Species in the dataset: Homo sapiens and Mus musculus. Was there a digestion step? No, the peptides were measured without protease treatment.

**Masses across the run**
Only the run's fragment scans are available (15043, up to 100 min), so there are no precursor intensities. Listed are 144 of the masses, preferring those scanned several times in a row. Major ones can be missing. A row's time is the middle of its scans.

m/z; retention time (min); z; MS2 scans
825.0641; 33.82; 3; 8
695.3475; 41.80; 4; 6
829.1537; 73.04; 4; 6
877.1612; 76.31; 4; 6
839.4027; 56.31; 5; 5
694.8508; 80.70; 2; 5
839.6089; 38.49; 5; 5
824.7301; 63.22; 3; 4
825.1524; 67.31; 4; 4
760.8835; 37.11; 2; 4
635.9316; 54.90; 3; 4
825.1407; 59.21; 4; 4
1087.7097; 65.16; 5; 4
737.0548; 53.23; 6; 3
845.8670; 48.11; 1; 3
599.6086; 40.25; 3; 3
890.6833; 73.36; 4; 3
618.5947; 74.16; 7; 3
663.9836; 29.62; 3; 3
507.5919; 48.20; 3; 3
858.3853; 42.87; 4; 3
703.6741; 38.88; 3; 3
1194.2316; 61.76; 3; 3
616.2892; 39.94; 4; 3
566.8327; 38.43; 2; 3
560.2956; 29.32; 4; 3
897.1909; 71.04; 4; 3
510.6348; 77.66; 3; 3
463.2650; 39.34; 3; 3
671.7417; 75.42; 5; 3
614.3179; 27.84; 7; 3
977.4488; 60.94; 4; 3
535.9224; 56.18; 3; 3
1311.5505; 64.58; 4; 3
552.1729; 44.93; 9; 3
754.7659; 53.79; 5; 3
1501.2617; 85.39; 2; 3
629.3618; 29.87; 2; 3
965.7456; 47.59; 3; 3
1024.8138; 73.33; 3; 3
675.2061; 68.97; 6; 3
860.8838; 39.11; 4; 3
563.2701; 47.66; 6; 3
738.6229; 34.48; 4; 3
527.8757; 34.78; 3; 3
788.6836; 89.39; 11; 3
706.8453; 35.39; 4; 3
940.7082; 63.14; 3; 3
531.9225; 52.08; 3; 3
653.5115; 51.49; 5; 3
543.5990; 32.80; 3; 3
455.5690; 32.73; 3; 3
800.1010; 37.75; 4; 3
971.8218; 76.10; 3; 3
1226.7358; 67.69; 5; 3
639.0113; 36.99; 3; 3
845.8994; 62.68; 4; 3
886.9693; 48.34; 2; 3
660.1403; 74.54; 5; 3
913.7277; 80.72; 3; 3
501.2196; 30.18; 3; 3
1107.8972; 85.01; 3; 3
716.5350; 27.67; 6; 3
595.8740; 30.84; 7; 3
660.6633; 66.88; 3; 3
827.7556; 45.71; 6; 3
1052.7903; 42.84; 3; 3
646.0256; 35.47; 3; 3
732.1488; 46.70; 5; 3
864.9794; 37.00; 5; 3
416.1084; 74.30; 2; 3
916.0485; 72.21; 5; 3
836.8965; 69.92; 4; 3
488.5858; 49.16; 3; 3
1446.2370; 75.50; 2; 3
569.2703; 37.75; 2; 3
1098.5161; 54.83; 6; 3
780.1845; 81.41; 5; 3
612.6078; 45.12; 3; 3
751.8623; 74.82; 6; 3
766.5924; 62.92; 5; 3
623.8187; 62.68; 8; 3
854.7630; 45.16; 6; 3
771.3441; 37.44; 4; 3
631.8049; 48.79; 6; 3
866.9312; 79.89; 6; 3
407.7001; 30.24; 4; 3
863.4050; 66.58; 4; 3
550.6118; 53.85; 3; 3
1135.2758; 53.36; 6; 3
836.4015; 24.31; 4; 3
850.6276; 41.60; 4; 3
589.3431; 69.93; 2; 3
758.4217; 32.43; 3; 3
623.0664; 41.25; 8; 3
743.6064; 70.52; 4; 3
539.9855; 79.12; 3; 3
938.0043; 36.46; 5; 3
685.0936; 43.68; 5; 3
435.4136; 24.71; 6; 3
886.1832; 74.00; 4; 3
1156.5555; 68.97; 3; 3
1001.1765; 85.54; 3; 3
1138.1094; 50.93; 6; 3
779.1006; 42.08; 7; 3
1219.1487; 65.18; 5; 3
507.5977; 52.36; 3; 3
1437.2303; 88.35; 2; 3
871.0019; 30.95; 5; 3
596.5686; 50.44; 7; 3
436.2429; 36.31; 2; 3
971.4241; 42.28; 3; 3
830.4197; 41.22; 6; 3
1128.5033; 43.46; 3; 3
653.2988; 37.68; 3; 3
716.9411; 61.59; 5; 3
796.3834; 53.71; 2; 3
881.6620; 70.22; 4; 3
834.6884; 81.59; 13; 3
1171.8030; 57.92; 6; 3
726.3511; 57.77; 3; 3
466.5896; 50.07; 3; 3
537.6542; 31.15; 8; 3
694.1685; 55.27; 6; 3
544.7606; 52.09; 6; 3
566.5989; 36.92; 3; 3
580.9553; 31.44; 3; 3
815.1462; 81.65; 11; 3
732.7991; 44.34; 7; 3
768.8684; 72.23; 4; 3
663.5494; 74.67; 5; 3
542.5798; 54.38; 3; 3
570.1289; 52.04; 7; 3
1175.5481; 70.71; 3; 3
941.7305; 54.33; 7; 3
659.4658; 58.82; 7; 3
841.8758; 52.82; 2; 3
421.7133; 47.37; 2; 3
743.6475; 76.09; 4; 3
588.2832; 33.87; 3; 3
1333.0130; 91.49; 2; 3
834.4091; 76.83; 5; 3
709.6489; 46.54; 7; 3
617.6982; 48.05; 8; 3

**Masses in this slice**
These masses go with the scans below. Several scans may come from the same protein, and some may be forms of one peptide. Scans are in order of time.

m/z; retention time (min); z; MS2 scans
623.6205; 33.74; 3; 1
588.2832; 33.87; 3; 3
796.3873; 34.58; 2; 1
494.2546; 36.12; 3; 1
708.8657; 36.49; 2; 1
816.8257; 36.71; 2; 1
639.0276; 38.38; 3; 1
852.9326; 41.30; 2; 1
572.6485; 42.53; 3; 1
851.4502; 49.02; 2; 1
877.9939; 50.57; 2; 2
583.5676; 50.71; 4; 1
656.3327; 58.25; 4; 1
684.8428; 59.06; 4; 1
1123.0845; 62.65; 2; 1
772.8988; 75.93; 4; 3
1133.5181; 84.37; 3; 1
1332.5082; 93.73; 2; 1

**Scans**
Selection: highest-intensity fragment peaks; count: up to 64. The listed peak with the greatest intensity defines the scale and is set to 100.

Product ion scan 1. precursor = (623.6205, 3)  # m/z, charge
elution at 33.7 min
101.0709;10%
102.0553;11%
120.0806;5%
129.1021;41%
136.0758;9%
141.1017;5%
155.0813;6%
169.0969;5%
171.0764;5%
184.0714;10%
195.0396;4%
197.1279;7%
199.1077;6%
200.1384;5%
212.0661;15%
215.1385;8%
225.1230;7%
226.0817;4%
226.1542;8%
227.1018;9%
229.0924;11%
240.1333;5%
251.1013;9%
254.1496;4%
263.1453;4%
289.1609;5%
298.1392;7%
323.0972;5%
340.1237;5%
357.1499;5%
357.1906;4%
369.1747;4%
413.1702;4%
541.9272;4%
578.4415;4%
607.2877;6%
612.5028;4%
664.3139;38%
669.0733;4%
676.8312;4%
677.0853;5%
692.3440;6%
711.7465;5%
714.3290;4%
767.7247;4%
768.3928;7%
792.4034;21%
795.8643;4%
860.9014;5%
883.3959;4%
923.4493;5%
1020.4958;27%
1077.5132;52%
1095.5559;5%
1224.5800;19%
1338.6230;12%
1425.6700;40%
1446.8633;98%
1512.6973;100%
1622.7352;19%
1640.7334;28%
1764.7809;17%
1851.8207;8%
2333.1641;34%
Best candidate: NNQSSNFGPMKGGNFGGR (confident)
From: Heterogeneous nuclear ribonucleoprotein A1 (HNRNPA1, P09651, Homo sapiens) (or a close relative)
Peak annotations:
m/z 101.07: immonium Q
m/z 120.08: immonium F
m/z 155.08: GP internal
m/z 212.07: b2-17
m/z 229.09: b2
m/z 289.16: y3
m/z 340.12: b3-17
m/z 357.15: b3
m/z 357.19: PMK internal
m/z 607.29: y6
m/z 664.31: y7
m/z 792.40: y8
m/z 923.45: y9
m/z 1020.50: y10
m/z 1077.51: y11
m/z 1224.58: y12
m/z 1338.62: y13
m/z 1425.67: y14
m/z 1512.70: y15
m/z 1622.74: y16-18
m/z 1640.73: y16

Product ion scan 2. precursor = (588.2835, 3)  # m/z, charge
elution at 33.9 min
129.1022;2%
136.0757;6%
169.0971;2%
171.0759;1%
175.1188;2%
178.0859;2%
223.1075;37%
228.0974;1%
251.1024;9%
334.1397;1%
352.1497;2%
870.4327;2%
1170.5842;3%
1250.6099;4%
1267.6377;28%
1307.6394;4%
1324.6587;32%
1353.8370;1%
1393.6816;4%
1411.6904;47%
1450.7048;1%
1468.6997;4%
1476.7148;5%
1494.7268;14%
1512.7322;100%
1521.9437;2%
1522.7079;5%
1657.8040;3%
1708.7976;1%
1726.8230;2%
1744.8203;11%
Best candidate: SYTSGPGSRISSSSFSR (probable)
From: Keratin, type II cytoskeletal 8 (KRT8, P05787, Homo sapiens) (or a close relative)
Peak annotations:
m/z 136.08: immonium Y
m/z 175.12: y1
m/z 223.11: a2
m/z 251.10: b2
m/z 334.14: b3-18
m/z 352.15: b3
m/z 870.43: y8
m/z 1170.58: y11
m/z 1250.61: y12-17
m/z 1267.64: y12
m/z 1307.64: y13-17
m/z 1324.66: y13
m/z 1393.68: y14-18
m/z 1411.69: y14
m/z 1494.73: y15-18
m/z 1512.73: y15
m/z 1657.80: y16-18

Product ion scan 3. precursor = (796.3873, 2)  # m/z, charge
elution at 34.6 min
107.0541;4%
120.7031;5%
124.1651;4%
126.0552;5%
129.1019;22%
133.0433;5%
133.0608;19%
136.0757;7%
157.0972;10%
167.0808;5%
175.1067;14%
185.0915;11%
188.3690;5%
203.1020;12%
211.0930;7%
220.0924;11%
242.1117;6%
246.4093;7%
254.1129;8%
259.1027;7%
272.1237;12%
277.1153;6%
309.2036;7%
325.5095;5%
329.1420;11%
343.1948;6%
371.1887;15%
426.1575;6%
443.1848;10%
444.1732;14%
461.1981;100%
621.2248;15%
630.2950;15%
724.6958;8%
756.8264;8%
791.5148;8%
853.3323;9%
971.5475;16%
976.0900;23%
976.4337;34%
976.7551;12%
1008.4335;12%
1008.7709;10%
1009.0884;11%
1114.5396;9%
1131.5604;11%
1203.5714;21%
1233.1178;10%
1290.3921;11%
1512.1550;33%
Best candidate: TTSVLKNNLC(+57.02)PSGSN (confident)
From: CD81 antigen (CD81, P60033, Homo sapiens)
Peak annotations:
m/z 133.04: immonium C(cam)
m/z 133.06: y1
m/z 175.11: a2
m/z 185.09: b2-18
m/z 203.10: b2
m/z 220.09: y2
m/z 242.11: PSG internal
m/z 259.10: y3-18
m/z 272.12: b3-18
m/z 277.12: y3
m/z 329.14: PSGS internal
m/z 371.19: b4-18
m/z 443.18: y5-18
m/z 444.17: y5-17
m/z 461.20: y5
m/z 621.22: y6
m/z 971.55: b9
m/z 1114.54: b10-17
m/z 1131.56: b10
m/z 1203.57: y11

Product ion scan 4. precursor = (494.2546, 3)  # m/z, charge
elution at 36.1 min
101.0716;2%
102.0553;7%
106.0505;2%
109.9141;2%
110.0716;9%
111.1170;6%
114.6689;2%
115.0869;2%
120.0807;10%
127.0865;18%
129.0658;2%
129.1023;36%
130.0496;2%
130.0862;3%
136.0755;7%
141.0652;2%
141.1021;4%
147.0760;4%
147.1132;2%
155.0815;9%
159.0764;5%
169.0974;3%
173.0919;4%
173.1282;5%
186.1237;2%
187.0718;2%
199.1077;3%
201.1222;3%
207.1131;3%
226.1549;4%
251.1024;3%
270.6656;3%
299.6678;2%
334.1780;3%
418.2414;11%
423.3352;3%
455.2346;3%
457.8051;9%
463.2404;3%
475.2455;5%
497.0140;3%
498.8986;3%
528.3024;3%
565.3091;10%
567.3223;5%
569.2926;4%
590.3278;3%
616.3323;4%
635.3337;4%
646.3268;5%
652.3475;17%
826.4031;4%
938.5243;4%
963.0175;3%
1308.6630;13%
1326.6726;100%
Best candidate: GPGSRISSSSFSRVG (confident)
From: Keratin, type II cytoskeletal 8 (KRT8, P05787, Homo sapiens) (or a close relative)
Peak annotations:
m/z 120.08: immonium F
m/z 127.09: a2
m/z 155.08: b2
m/z 173.13: IS-28 internal
m/z 201.12: IS internal
m/z 418.24: y4
m/z 455.23: b5
m/z 475.25: y14^3
m/z 565.31: y5
m/z 635.33: y12^2
m/z 652.35: y6
m/z 826.40: y8
m/z 1308.66: y13-18
m/z 1326.67: y13

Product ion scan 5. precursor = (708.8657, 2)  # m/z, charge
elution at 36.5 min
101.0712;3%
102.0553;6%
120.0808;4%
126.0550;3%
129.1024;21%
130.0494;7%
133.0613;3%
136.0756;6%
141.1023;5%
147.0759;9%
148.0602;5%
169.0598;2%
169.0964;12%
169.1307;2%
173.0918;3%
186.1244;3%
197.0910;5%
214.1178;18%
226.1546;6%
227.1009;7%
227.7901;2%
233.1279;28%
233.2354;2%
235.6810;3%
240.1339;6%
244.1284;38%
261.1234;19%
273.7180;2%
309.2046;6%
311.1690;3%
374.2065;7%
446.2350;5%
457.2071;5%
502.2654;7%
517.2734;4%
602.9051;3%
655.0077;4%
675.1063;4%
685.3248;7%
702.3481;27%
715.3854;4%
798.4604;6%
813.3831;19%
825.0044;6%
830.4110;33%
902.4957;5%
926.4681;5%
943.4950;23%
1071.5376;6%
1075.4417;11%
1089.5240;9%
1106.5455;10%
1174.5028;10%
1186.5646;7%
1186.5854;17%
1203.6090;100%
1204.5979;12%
Best candidate: VNPYLQGQRLDN (confident)
From: Neuroendocrine protein 7B2 (SCG5, P05408, Homo sapiens)
Peak annotations:
m/z 101.07: immonium Q
m/z 133.06: y1
m/z 136.08: immonium Y
m/z 186.12: a2
m/z 197.09: b2-17
m/z 214.12: b2
m/z 233.13: PY-28 internal
m/z 261.12: PY internal
m/z 311.17: b3
m/z 374.21: PYL internal
m/z 457.21: b4-17
m/z 502.27: PYLQ internal
m/z 517.27: y4
m/z 685.32: y6-17
m/z 702.35: y6
m/z 715.39: b6
m/z 813.38: y7-17
m/z 830.41: y7
m/z 926.47: y8-17
m/z 943.50: y8
m/z 1089.52: y9-17
m/z 1106.55: y9
m/z 1186.59: y10-17
m/z 1203.61: y10

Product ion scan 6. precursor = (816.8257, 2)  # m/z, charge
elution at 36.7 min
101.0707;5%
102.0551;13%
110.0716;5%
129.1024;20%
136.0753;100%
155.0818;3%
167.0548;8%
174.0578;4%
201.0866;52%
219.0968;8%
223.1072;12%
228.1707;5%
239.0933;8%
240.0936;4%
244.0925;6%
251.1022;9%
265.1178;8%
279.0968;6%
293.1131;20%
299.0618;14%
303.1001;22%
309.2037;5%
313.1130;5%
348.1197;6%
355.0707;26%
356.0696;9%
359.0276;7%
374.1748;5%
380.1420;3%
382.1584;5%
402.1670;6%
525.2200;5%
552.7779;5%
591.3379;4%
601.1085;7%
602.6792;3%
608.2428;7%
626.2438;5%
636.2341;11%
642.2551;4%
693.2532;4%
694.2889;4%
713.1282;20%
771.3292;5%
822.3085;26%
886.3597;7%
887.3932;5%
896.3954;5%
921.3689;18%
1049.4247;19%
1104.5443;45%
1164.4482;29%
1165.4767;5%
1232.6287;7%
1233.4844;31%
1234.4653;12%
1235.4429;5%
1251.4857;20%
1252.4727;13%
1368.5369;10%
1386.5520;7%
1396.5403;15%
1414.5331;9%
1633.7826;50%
Best candidate: YDYGHGEVQDSYEA (confident)
From: KH domain-containing, RNA-binding, signal transduction-associated protein 1 (KHDRBS1, Q07666, Homo sapiens)
Peak annotations:
m/z 101.07: immonium Q
m/z 102.06: immonium E
m/z 110.07: immonium H
m/z 136.08: immonium Y
m/z 201.09: y2-18
m/z 219.10: y2
m/z 244.09: QD internal
m/z 251.10: a2
m/z 265.12: YE-28 internal
m/z 279.10: b2
m/z 293.11: YE internal
m/z 380.14: SYE internal
m/z 382.16: y3
m/z 525.22: b9^2
m/z 608.24: a5
m/z 626.24: b11^2
m/z 636.23: b5
m/z 693.25: b6
m/z 822.31: b7
m/z 921.37: b8
m/z 1049.42: b9
m/z 1164.45: b10
m/z 1233.48: b11-18
m/z 1234.47: b11-17
m/z 1251.49: b11
m/z 1386.55: a12
m/z 1396.54: b12-18
m/z 1414.53: b12

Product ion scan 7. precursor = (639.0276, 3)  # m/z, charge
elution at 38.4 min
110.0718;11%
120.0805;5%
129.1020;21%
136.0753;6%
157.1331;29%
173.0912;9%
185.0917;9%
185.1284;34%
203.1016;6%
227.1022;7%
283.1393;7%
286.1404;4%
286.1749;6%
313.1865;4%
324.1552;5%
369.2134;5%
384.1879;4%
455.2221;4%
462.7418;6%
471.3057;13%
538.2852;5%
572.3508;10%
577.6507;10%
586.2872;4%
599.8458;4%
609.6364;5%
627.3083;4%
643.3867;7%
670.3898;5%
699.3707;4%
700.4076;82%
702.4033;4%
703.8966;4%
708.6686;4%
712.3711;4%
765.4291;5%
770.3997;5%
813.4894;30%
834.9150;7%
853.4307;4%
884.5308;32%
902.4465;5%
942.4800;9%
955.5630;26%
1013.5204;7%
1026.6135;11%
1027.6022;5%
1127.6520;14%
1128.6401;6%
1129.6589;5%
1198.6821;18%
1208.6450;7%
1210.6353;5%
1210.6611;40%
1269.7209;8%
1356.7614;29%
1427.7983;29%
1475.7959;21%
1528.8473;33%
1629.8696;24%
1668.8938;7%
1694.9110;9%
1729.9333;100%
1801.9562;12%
Best candidate: IATTTASAATAAAIGATPRAK (confident)
From: Nuclear mitotic apparatus protein 1 (NUMA1, Q14980, Homo sapiens)
Peak annotations:
m/z 129.10: y1-18
m/z 157.13: a2
m/z 173.09: AT internal
m/z 185.09: TT-18 internal
m/z 185.13: b2
m/z 203.10: TT internal
m/z 286.17: b3
m/z 313.19: y6-18^2
m/z 369.21: b4-18
m/z 471.31: y4
m/z 572.35: y5
m/z 577.65: y19^3
m/z 599.85: y13^2
m/z 643.39: y6
m/z 699.37: b8-18
m/z 700.41: y7
m/z 770.40: b9-18
m/z 813.49: y8
m/z 884.53: y9
m/z 942.48: b11-18
m/z 955.56: y10
m/z 1013.52: b12-18
m/z 1026.61: y11
m/z 1127.65: y12
m/z 1198.68: y13
m/z 1269.72: y14
m/z 1356.76: y15
m/z 1427.80: y16
m/z 1528.85: y17
m/z 1629.87: y18
m/z 1801.96: y20

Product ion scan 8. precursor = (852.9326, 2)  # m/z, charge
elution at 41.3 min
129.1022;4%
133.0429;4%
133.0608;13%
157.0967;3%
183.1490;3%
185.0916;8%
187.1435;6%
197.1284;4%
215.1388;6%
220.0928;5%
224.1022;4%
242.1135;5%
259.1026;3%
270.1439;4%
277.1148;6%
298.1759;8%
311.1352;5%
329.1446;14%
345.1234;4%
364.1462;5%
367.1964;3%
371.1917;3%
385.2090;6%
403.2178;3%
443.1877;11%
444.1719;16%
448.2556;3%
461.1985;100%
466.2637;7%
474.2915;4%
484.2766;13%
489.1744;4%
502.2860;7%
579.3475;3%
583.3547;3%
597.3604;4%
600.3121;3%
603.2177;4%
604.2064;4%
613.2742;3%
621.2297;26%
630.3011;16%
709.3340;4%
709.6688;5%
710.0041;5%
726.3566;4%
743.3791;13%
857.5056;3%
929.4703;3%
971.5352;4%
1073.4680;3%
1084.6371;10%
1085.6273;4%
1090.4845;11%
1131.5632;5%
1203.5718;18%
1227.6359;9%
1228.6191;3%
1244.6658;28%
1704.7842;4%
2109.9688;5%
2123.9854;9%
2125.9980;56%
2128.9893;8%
Compared with scan 3, this peptide measures about 113.09 Da heavier. Recurring here: that scan's y1, y2, y3, y5, y6 and y11. Moved by the same mass: scan 3's b9 to 1084.64 (b10 here), b10 to 1244.67 (b11 here).
Best candidate: LTTSVLKNNLC(+57.02)PSGSN (confident)
From: CD81 antigen (CD81, P60033, Homo sapiens)
Peak annotations:
m/z 133.04: immonium C(cam)
m/z 133.06: y1
m/z 157.10: PS-28 internal
m/z 185.09: PS internal
m/z 187.14: a2
m/z 197.13: b2-18
m/z 215.14: b2
m/z 220.09: y2
m/z 224.10: PSG-18 internal
m/z 242.11: PSG internal
m/z 259.10: y3-18
m/z 277.11: y3
m/z 298.18: b3-18
m/z 329.14: PSGS internal
m/z 345.12: C(+57.02)PS internal
m/z 364.15: y4
m/z 385.21: b4-18
m/z 403.22: b4
m/z 443.19: y5-18
m/z 444.17: y5-17
m/z 461.20: y5
m/z 474.29: a5
m/z 484.28: b5-18
m/z 502.29: b5
m/z 597.36: b6-18
m/z 603.22: y6-18
m/z 604.21: y6-17
m/z 621.23: y6
m/z 857.51: b8
m/z 1073.47: y10-17
m/z 1084.64: b10
m/z 1090.48: y10
m/z 1203.57: y11
m/z 1227.64: b11-17
m/z 1244.67: b11

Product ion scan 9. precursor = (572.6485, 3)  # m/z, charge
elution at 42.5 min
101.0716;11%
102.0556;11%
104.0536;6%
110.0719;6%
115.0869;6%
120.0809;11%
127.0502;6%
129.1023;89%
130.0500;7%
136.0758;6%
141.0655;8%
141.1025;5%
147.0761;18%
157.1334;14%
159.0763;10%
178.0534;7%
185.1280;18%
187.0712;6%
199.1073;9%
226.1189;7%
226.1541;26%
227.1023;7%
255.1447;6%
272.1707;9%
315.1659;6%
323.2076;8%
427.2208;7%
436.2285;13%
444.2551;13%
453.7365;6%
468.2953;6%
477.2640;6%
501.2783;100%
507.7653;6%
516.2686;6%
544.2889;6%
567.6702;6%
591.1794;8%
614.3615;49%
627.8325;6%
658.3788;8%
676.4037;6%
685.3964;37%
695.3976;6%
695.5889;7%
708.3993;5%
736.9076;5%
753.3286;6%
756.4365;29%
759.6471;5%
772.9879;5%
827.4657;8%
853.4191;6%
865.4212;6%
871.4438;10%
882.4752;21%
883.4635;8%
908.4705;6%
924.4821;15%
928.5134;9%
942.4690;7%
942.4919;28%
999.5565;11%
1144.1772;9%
Compared with scan 7, this peptide measures about 199.14 Da lighter. Shared peaks include scan 7's b2. Shifted by that mass: scan 7's y4 to 272.17 (y2 here), y6 to 444.26 (y4 here), y7 to 501.28 (y5 here), y8 to 614.36 (y6 here), y9 to 685.40 (y7 here).
Best candidate: IATTTASAATAAAIGATPR (confident)
From: Nuclear mitotic apparatus protein 1 (NUMA1, Q14980, Homo sapiens)
Peak annotations:
m/z 141.07: AS-18 internal
m/z 157.13: a2
m/z 159.08: AS internal
m/z 185.13: b2
m/z 199.11: TP internal
m/z 255.14: y2-17
m/z 272.17: y2
m/z 315.17: AATA internal
m/z 444.26: y4
m/z 501.28: y5
m/z 614.36: y6
m/z 685.40: y7
m/z 756.44: y8
m/z 827.47: y9
m/z 871.44: b10-18
m/z 928.51: y10
m/z 942.49: b11-18
m/z 999.56: y11

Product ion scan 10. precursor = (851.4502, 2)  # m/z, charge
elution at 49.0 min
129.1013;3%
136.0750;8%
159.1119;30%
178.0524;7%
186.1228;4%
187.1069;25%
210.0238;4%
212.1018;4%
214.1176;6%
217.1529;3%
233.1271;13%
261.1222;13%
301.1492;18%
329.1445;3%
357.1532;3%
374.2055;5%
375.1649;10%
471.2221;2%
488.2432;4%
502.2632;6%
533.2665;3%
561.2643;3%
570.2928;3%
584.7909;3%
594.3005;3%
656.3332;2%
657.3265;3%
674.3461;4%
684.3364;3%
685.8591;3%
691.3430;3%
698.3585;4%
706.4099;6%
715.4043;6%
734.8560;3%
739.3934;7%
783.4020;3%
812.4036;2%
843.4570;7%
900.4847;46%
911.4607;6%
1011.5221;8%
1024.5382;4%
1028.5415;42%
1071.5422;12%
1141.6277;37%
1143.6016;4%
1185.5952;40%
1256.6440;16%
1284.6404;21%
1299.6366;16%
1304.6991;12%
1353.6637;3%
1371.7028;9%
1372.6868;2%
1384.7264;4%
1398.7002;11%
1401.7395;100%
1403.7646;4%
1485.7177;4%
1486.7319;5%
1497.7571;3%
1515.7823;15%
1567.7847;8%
Best candidate: SVNPYLQGQRLDNVV (confident)
From: Neuroendocrine protein 7B2 (SCG5, P05408, Homo sapiens)
Peak annotations:
m/z 136.08: immonium Y
m/z 159.11: a2
m/z 186.12: VN-28 internal
m/z 187.11: b2
m/z 212.10: NP internal
m/z 214.12: VN internal
m/z 217.15: y2
m/z 233.13: PY-28 internal
m/z 261.12: PY internal
m/z 301.15: b3
m/z 329.14: DNV internal
m/z 374.21: PYL internal
m/z 375.16: NPY internal
m/z 502.26: PYLQ internal
m/z 533.27: a5
m/z 561.26: b5
m/z 656.33: b6-18
m/z 657.33: b6-17
m/z 674.35: b6
m/z 715.40: y6
m/z 734.86: b13-17^2
m/z 843.46: y7
m/z 900.48: y8
m/z 1011.52: y9-17
m/z 1028.54: y9
m/z 1141.63: y10
m/z 1304.70: y11
m/z 1371.70: b12
m/z 1384.73: y12-17
m/z 1401.74: y12
m/z 1497.76: y13-18
m/z 1515.78: y13
m/z 1567.78: b14-17

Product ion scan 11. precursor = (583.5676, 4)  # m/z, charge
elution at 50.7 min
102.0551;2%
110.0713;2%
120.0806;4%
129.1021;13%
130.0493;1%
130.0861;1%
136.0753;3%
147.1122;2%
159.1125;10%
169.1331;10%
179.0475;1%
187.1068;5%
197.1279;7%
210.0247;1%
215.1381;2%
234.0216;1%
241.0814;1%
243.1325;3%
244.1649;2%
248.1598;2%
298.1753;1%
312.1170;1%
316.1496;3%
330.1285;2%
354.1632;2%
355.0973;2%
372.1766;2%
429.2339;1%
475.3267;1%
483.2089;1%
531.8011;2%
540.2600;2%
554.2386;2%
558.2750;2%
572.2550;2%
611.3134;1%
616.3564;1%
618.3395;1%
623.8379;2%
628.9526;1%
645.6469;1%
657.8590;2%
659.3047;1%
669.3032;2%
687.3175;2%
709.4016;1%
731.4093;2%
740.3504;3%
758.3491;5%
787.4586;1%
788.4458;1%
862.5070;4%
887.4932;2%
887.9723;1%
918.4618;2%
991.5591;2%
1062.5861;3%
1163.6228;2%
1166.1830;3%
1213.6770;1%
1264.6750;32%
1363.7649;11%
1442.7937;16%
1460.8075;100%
Best candidate: SVELEEALPVTTAEGMAKKVTK (confident)
From: Histone H1.10 (H1-10, Q92522, Homo sapiens)
Peak annotations:
m/z 102.06: immonium E
m/z 129.10: y1-18
m/z 130.09: y1-17
m/z 147.11: y1
m/z 159.11: y4^3
m/z 169.13: PV-28 internal
m/z 187.11: b2
m/z 197.13: PV internal
m/z 215.14: EL-28 internal
m/z 243.13: EL internal
m/z 248.16: y2
m/z 298.18: PVT internal
m/z 312.12: EEA-18 internal
m/z 316.15: b3
m/z 330.13: EEA internal
m/z 354.16: ELE-18 internal
m/z 372.18: ELE internal
m/z 429.23: b4
m/z 475.33: y4
m/z 531.80: y10^2
m/z 540.26: b5-18
m/z 558.28: b5
m/z 623.84: y12-18^2
m/z 669.30: b6-18
m/z 687.32: b6
m/z 740.35: b7-18
m/z 758.35: b7
m/z 787.46: y15^2
m/z 862.51: y8
m/z 887.49: y17^2
m/z 991.56: y9
m/z 1062.59: y10
m/z 1264.68: y12
m/z 1363.76: y13
m/z 1442.79: y14-18
m/z 1460.81: y14

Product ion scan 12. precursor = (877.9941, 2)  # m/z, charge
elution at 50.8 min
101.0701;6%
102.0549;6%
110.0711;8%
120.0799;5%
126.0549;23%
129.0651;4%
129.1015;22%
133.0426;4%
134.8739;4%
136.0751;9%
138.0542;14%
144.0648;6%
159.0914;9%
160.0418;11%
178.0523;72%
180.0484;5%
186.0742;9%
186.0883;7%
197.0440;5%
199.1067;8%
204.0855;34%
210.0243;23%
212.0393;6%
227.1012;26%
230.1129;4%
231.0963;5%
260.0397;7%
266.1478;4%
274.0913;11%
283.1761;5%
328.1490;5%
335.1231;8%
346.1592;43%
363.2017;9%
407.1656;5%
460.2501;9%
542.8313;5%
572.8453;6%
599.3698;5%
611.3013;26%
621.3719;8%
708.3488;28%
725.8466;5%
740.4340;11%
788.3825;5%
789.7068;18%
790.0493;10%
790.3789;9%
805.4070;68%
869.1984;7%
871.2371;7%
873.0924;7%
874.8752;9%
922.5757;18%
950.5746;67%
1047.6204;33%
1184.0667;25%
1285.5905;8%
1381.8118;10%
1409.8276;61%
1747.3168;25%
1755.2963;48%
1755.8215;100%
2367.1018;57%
Best candidate: TAGIQRIPLPPPPAPET (probable)
From: KH domain-containing, RNA-binding, signal transduction-associated protein 1 (KHDRBS1, Q07666, Homo sapiens)
Peak annotations:
m/z 101.07: immonium Q
m/z 102.05: y1-18
m/z 230.11: b3
m/z 231.10: y2-18
m/z 266.15: PPA internal
m/z 328.15: y3-18
m/z 346.16: y3
m/z 363.20: PPPA internal
m/z 460.25: PPPPA internal
m/z 572.85: b11^2
m/z 611.30: y6
m/z 621.37: b12^2
m/z 708.35: y7
m/z 740.43: b7
m/z 805.41: y8
m/z 922.58: a9
m/z 950.57: b9
m/z 1047.62: b10
m/z 1409.83: b14

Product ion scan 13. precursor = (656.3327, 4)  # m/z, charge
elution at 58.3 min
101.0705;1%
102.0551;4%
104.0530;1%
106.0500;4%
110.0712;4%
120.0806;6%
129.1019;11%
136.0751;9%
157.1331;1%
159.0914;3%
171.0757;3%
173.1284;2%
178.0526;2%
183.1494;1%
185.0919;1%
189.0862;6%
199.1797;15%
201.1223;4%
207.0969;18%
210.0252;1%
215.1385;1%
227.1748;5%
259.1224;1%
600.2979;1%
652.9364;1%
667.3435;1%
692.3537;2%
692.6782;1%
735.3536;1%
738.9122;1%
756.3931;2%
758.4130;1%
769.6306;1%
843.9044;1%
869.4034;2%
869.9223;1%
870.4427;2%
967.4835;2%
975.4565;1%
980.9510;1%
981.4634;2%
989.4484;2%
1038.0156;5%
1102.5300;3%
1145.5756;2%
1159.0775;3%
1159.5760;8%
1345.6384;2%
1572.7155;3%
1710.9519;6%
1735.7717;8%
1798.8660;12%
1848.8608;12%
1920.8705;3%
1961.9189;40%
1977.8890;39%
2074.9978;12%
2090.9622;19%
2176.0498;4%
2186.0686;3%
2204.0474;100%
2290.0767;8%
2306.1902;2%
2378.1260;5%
Best candidate: IIGGTEC(+57.02)KPHSRPYMAYLEIVTS (probable)
From: Chymase (CMA1, P23946, Homo sapiens)
Peak annotations:
m/z 102.06: immonium E
m/z 104.05: immonium M
m/z 106.05: y1
m/z 110.07: immonium H
m/z 136.08: immonium Y
m/z 173.13: VT-28 internal
m/z 189.09: y2-18
m/z 199.18: a2
m/z 201.12: VT internal
m/z 207.10: y2
m/z 227.17: b2
m/z 600.30: b16^3
m/z 692.35: b18^3
m/z 735.35: b19^3
m/z 756.39: y13-18^2
m/z 981.46: b17^2
m/z 1038.02: b18^2
m/z 1102.53: b19^2
m/z 1159.08: b20^2
m/z 1159.58: b20^2 13C
m/z 1798.87: b16
m/z 1961.92: b17
m/z 2075.00: b18
m/z 2176.05: a19
m/z 2186.07: b19-18
m/z 2204.05: b19
m/z 2378.13: y21-18

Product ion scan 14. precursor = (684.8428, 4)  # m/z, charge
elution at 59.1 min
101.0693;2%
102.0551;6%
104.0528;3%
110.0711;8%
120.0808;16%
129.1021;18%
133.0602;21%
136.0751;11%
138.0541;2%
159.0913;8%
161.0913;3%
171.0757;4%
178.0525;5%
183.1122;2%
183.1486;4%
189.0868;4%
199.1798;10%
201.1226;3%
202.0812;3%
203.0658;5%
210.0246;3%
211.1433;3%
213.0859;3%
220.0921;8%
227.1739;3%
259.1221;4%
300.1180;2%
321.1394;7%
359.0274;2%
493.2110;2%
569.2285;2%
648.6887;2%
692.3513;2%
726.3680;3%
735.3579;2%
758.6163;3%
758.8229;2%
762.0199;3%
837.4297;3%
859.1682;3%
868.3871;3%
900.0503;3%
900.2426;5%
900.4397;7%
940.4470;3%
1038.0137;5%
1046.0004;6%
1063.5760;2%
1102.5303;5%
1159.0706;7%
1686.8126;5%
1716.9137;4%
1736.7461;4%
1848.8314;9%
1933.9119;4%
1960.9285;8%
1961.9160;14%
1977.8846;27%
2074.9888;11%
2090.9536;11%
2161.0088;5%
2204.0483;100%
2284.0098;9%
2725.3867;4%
Against scan 13, this peptide measures about 114.04 Da heavier. Recurring here: that scan's b17, b18, b18^2, b18^3, b19, b19^2, b19^3 and b20^2. Shifted by that mass: that scan's y1 to 220.09 (y2 here), y2 to 321.14 (y3 here).
Best candidate: IIGGTEC(+57.02)KPHSRPYMAYLEIVTSN (probable)
From: Chymase (CMA1, P23946, Homo sapiens)
Peak annotations:
m/z 102.06: immonium E
m/z 104.05: immonium M
m/z 110.07: immonium H
m/z 133.06: y1
m/z 136.08: immonium Y
m/z 161.09: TS-28 internal
m/z 171.08: TS-18 internal
m/z 183.11: VT-18 internal
m/z 189.09: TS internal
m/z 199.18: a2
m/z 201.12: VT internal
m/z 202.08: y2-18
m/z 203.07: y2-17
m/z 220.09: y2
m/z 227.17: b2
m/z 321.14: y3
m/z 692.35: b18^3
m/z 735.36: b19^3
m/z 1038.01: b18^2
m/z 1102.53: b19^2
m/z 1159.07: b20^2
m/z 1961.92: b17
m/z 2074.99: b18
m/z 2204.05: b19

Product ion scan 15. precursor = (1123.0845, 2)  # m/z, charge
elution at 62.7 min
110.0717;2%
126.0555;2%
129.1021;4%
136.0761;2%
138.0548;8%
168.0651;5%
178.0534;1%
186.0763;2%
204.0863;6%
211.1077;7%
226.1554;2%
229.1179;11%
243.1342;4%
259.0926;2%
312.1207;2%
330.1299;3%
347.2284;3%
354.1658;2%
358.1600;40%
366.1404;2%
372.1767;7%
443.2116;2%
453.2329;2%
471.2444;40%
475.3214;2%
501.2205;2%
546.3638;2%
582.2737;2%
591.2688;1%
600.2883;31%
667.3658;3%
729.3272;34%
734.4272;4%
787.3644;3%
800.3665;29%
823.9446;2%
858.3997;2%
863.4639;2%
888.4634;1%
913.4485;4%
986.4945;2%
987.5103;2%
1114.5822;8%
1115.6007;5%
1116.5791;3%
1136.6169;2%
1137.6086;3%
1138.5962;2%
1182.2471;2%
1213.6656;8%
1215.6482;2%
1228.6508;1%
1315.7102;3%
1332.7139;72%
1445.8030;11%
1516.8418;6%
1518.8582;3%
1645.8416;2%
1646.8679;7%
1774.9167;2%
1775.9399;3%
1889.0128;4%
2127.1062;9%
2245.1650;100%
Best candidate: (+42.01)-SVELEEALPVTTAEGMAKKVT (confident)
From: Histone H1.10 (H1-10, Q92522, Homo sapiens)
Peak annotations:
m/z 211.11: b2-18
m/z 229.12: b2
m/z 243.13: EL internal
m/z 259.09: EE internal
m/z 312.12: EEA-18 internal
m/z 330.13: EEA internal
m/z 347.23: y3
m/z 354.17: ELE-18 internal
m/z 358.16: b3
m/z 372.18: ELE internal
m/z 443.21: LEEA internal
m/z 453.23: b4-18
m/z 471.24: b4
m/z 475.32: y4
m/z 501.22: ELEE internal
m/z 546.36: y5
m/z 582.27: b5-18
m/z 600.29: b5
m/z 729.33: b6
m/z 734.43: y7
m/z 800.37: b7
m/z 863.46: y8
m/z 913.45: b8
m/z 1114.58: parent-17^2
m/z 1315.71: y13-17
m/z 1332.71: y13
m/z 1445.80: y14
m/z 1516.84: y15
m/z 1774.92: y17
m/z 2245.17: parent

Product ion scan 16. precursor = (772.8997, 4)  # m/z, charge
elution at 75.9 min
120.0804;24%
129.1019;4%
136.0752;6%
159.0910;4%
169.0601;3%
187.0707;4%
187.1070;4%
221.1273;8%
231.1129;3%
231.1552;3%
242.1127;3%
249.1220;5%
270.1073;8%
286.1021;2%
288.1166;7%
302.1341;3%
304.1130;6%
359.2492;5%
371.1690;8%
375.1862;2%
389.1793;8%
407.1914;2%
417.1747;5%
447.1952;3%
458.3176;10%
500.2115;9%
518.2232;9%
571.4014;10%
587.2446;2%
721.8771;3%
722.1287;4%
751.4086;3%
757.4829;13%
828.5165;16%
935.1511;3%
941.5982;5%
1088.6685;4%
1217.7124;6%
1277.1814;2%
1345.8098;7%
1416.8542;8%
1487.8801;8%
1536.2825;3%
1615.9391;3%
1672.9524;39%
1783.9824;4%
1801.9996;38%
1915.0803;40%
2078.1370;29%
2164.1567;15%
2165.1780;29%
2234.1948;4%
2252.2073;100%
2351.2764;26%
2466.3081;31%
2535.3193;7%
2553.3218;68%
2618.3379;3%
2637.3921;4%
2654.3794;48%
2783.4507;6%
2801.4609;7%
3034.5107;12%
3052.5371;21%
Best candidate: none found

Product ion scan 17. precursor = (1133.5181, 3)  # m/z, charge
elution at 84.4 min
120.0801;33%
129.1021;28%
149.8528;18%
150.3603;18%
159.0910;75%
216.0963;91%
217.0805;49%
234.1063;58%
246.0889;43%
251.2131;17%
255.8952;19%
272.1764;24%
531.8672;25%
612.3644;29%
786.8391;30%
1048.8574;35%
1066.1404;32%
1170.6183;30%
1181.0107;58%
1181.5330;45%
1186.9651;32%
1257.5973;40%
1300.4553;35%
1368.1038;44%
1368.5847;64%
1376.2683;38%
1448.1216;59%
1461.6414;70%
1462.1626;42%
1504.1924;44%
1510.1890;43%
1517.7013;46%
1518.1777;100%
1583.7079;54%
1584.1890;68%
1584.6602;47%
Best candidate: unknown

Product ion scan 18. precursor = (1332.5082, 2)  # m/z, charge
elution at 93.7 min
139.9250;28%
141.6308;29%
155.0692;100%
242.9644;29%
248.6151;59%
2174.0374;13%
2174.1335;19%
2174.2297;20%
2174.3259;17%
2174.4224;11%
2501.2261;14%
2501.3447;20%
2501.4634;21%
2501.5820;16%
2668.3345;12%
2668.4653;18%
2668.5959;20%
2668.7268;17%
Best candidate: no confident match

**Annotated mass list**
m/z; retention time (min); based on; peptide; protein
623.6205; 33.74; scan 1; NNQSSNFGPMKGGNFGGR; HNRNPA1 (or a close relative)
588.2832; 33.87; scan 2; SYTSGPGSRISSSSFSR; KRT8 (or a close relative)
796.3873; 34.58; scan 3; TTSVLKNNLC(+57.02)PSGSN; CD81
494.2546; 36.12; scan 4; GPGSRISSSSFSRVG; KRT8 (or a close relative)
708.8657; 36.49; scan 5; VNPYLQGQRLDN; SCG5
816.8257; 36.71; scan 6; YDYGHGEVQDSYEA; KHDRBS1
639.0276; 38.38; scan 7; IATTTASAATAAAIGATPRAK; NUMA1
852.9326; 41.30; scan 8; LTTSVLKNNLC(+57.02)PSGSN; CD81
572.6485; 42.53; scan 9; IATTTASAATAAAIGATPR; NUMA1
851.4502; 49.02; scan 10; SVNPYLQGQRLDNVV; SCG5
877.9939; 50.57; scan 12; TAGIQRIPLPPPPAPET; KHDRBS1
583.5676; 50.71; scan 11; SVELEEALPVTTAEGMAKKVTK; H1-10
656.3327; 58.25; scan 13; IIGGTEC(+57.02)KPHSRPYMAYLEIVTS; CMA1
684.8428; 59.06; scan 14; IIGGTEC(+57.02)KPHSRPYMAYLEIVTSN; CMA1
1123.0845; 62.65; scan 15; (+42.01)-SVELEEALPVTTAEGMAKKVT; H1-10
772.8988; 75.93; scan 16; unlabelled; -
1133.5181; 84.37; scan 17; unlabelled; -
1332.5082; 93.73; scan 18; unlabelled; -

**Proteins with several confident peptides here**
- Scans 2 and 4: 2 peptides of Keratin, type II cytoskeletal 8 (KRT8, P05787, Homo sapiens). These scans cover residues 24-42 of its 483 residues.
- Scans 3 and 8: 2 peptides of CD81 antigen (CD81, P60033, Homo sapiens). These scans cover residues 165-180 of its 236 residues.
- Scans 5 and 10: 2 peptides of Neuroendocrine protein 7B2 (SCG5, P05408, Homo sapiens). These scans cover residues 182-196 of its 212 residues.
- Scans 6 and 12: 2 peptides of KH domain-containing, RNA-binding, signal transduction-associated protein 1 (KHDRBS1, Q07666, Homo sapiens). These scans cover residues 349-365 and 397-410 of its 443 residues.
- Scans 7 and 9: 2 peptides of Nuclear mitotic apparatus protein 1 (NUMA1, Q14980, Homo sapiens). These scans cover residues 2090-2110 of its 2115 residues.
- Scans 11 and 15: 2 peptides of Histone H1.10 (H1-10, Q92522, Homo sapiens). These scans cover residues 2-23 of its 213 residues.
- Scans 13 and 14: 2 peptides of Chymase (CMA1, P23946, Homo sapiens). These scans cover residues 22-45 of its 247 residues.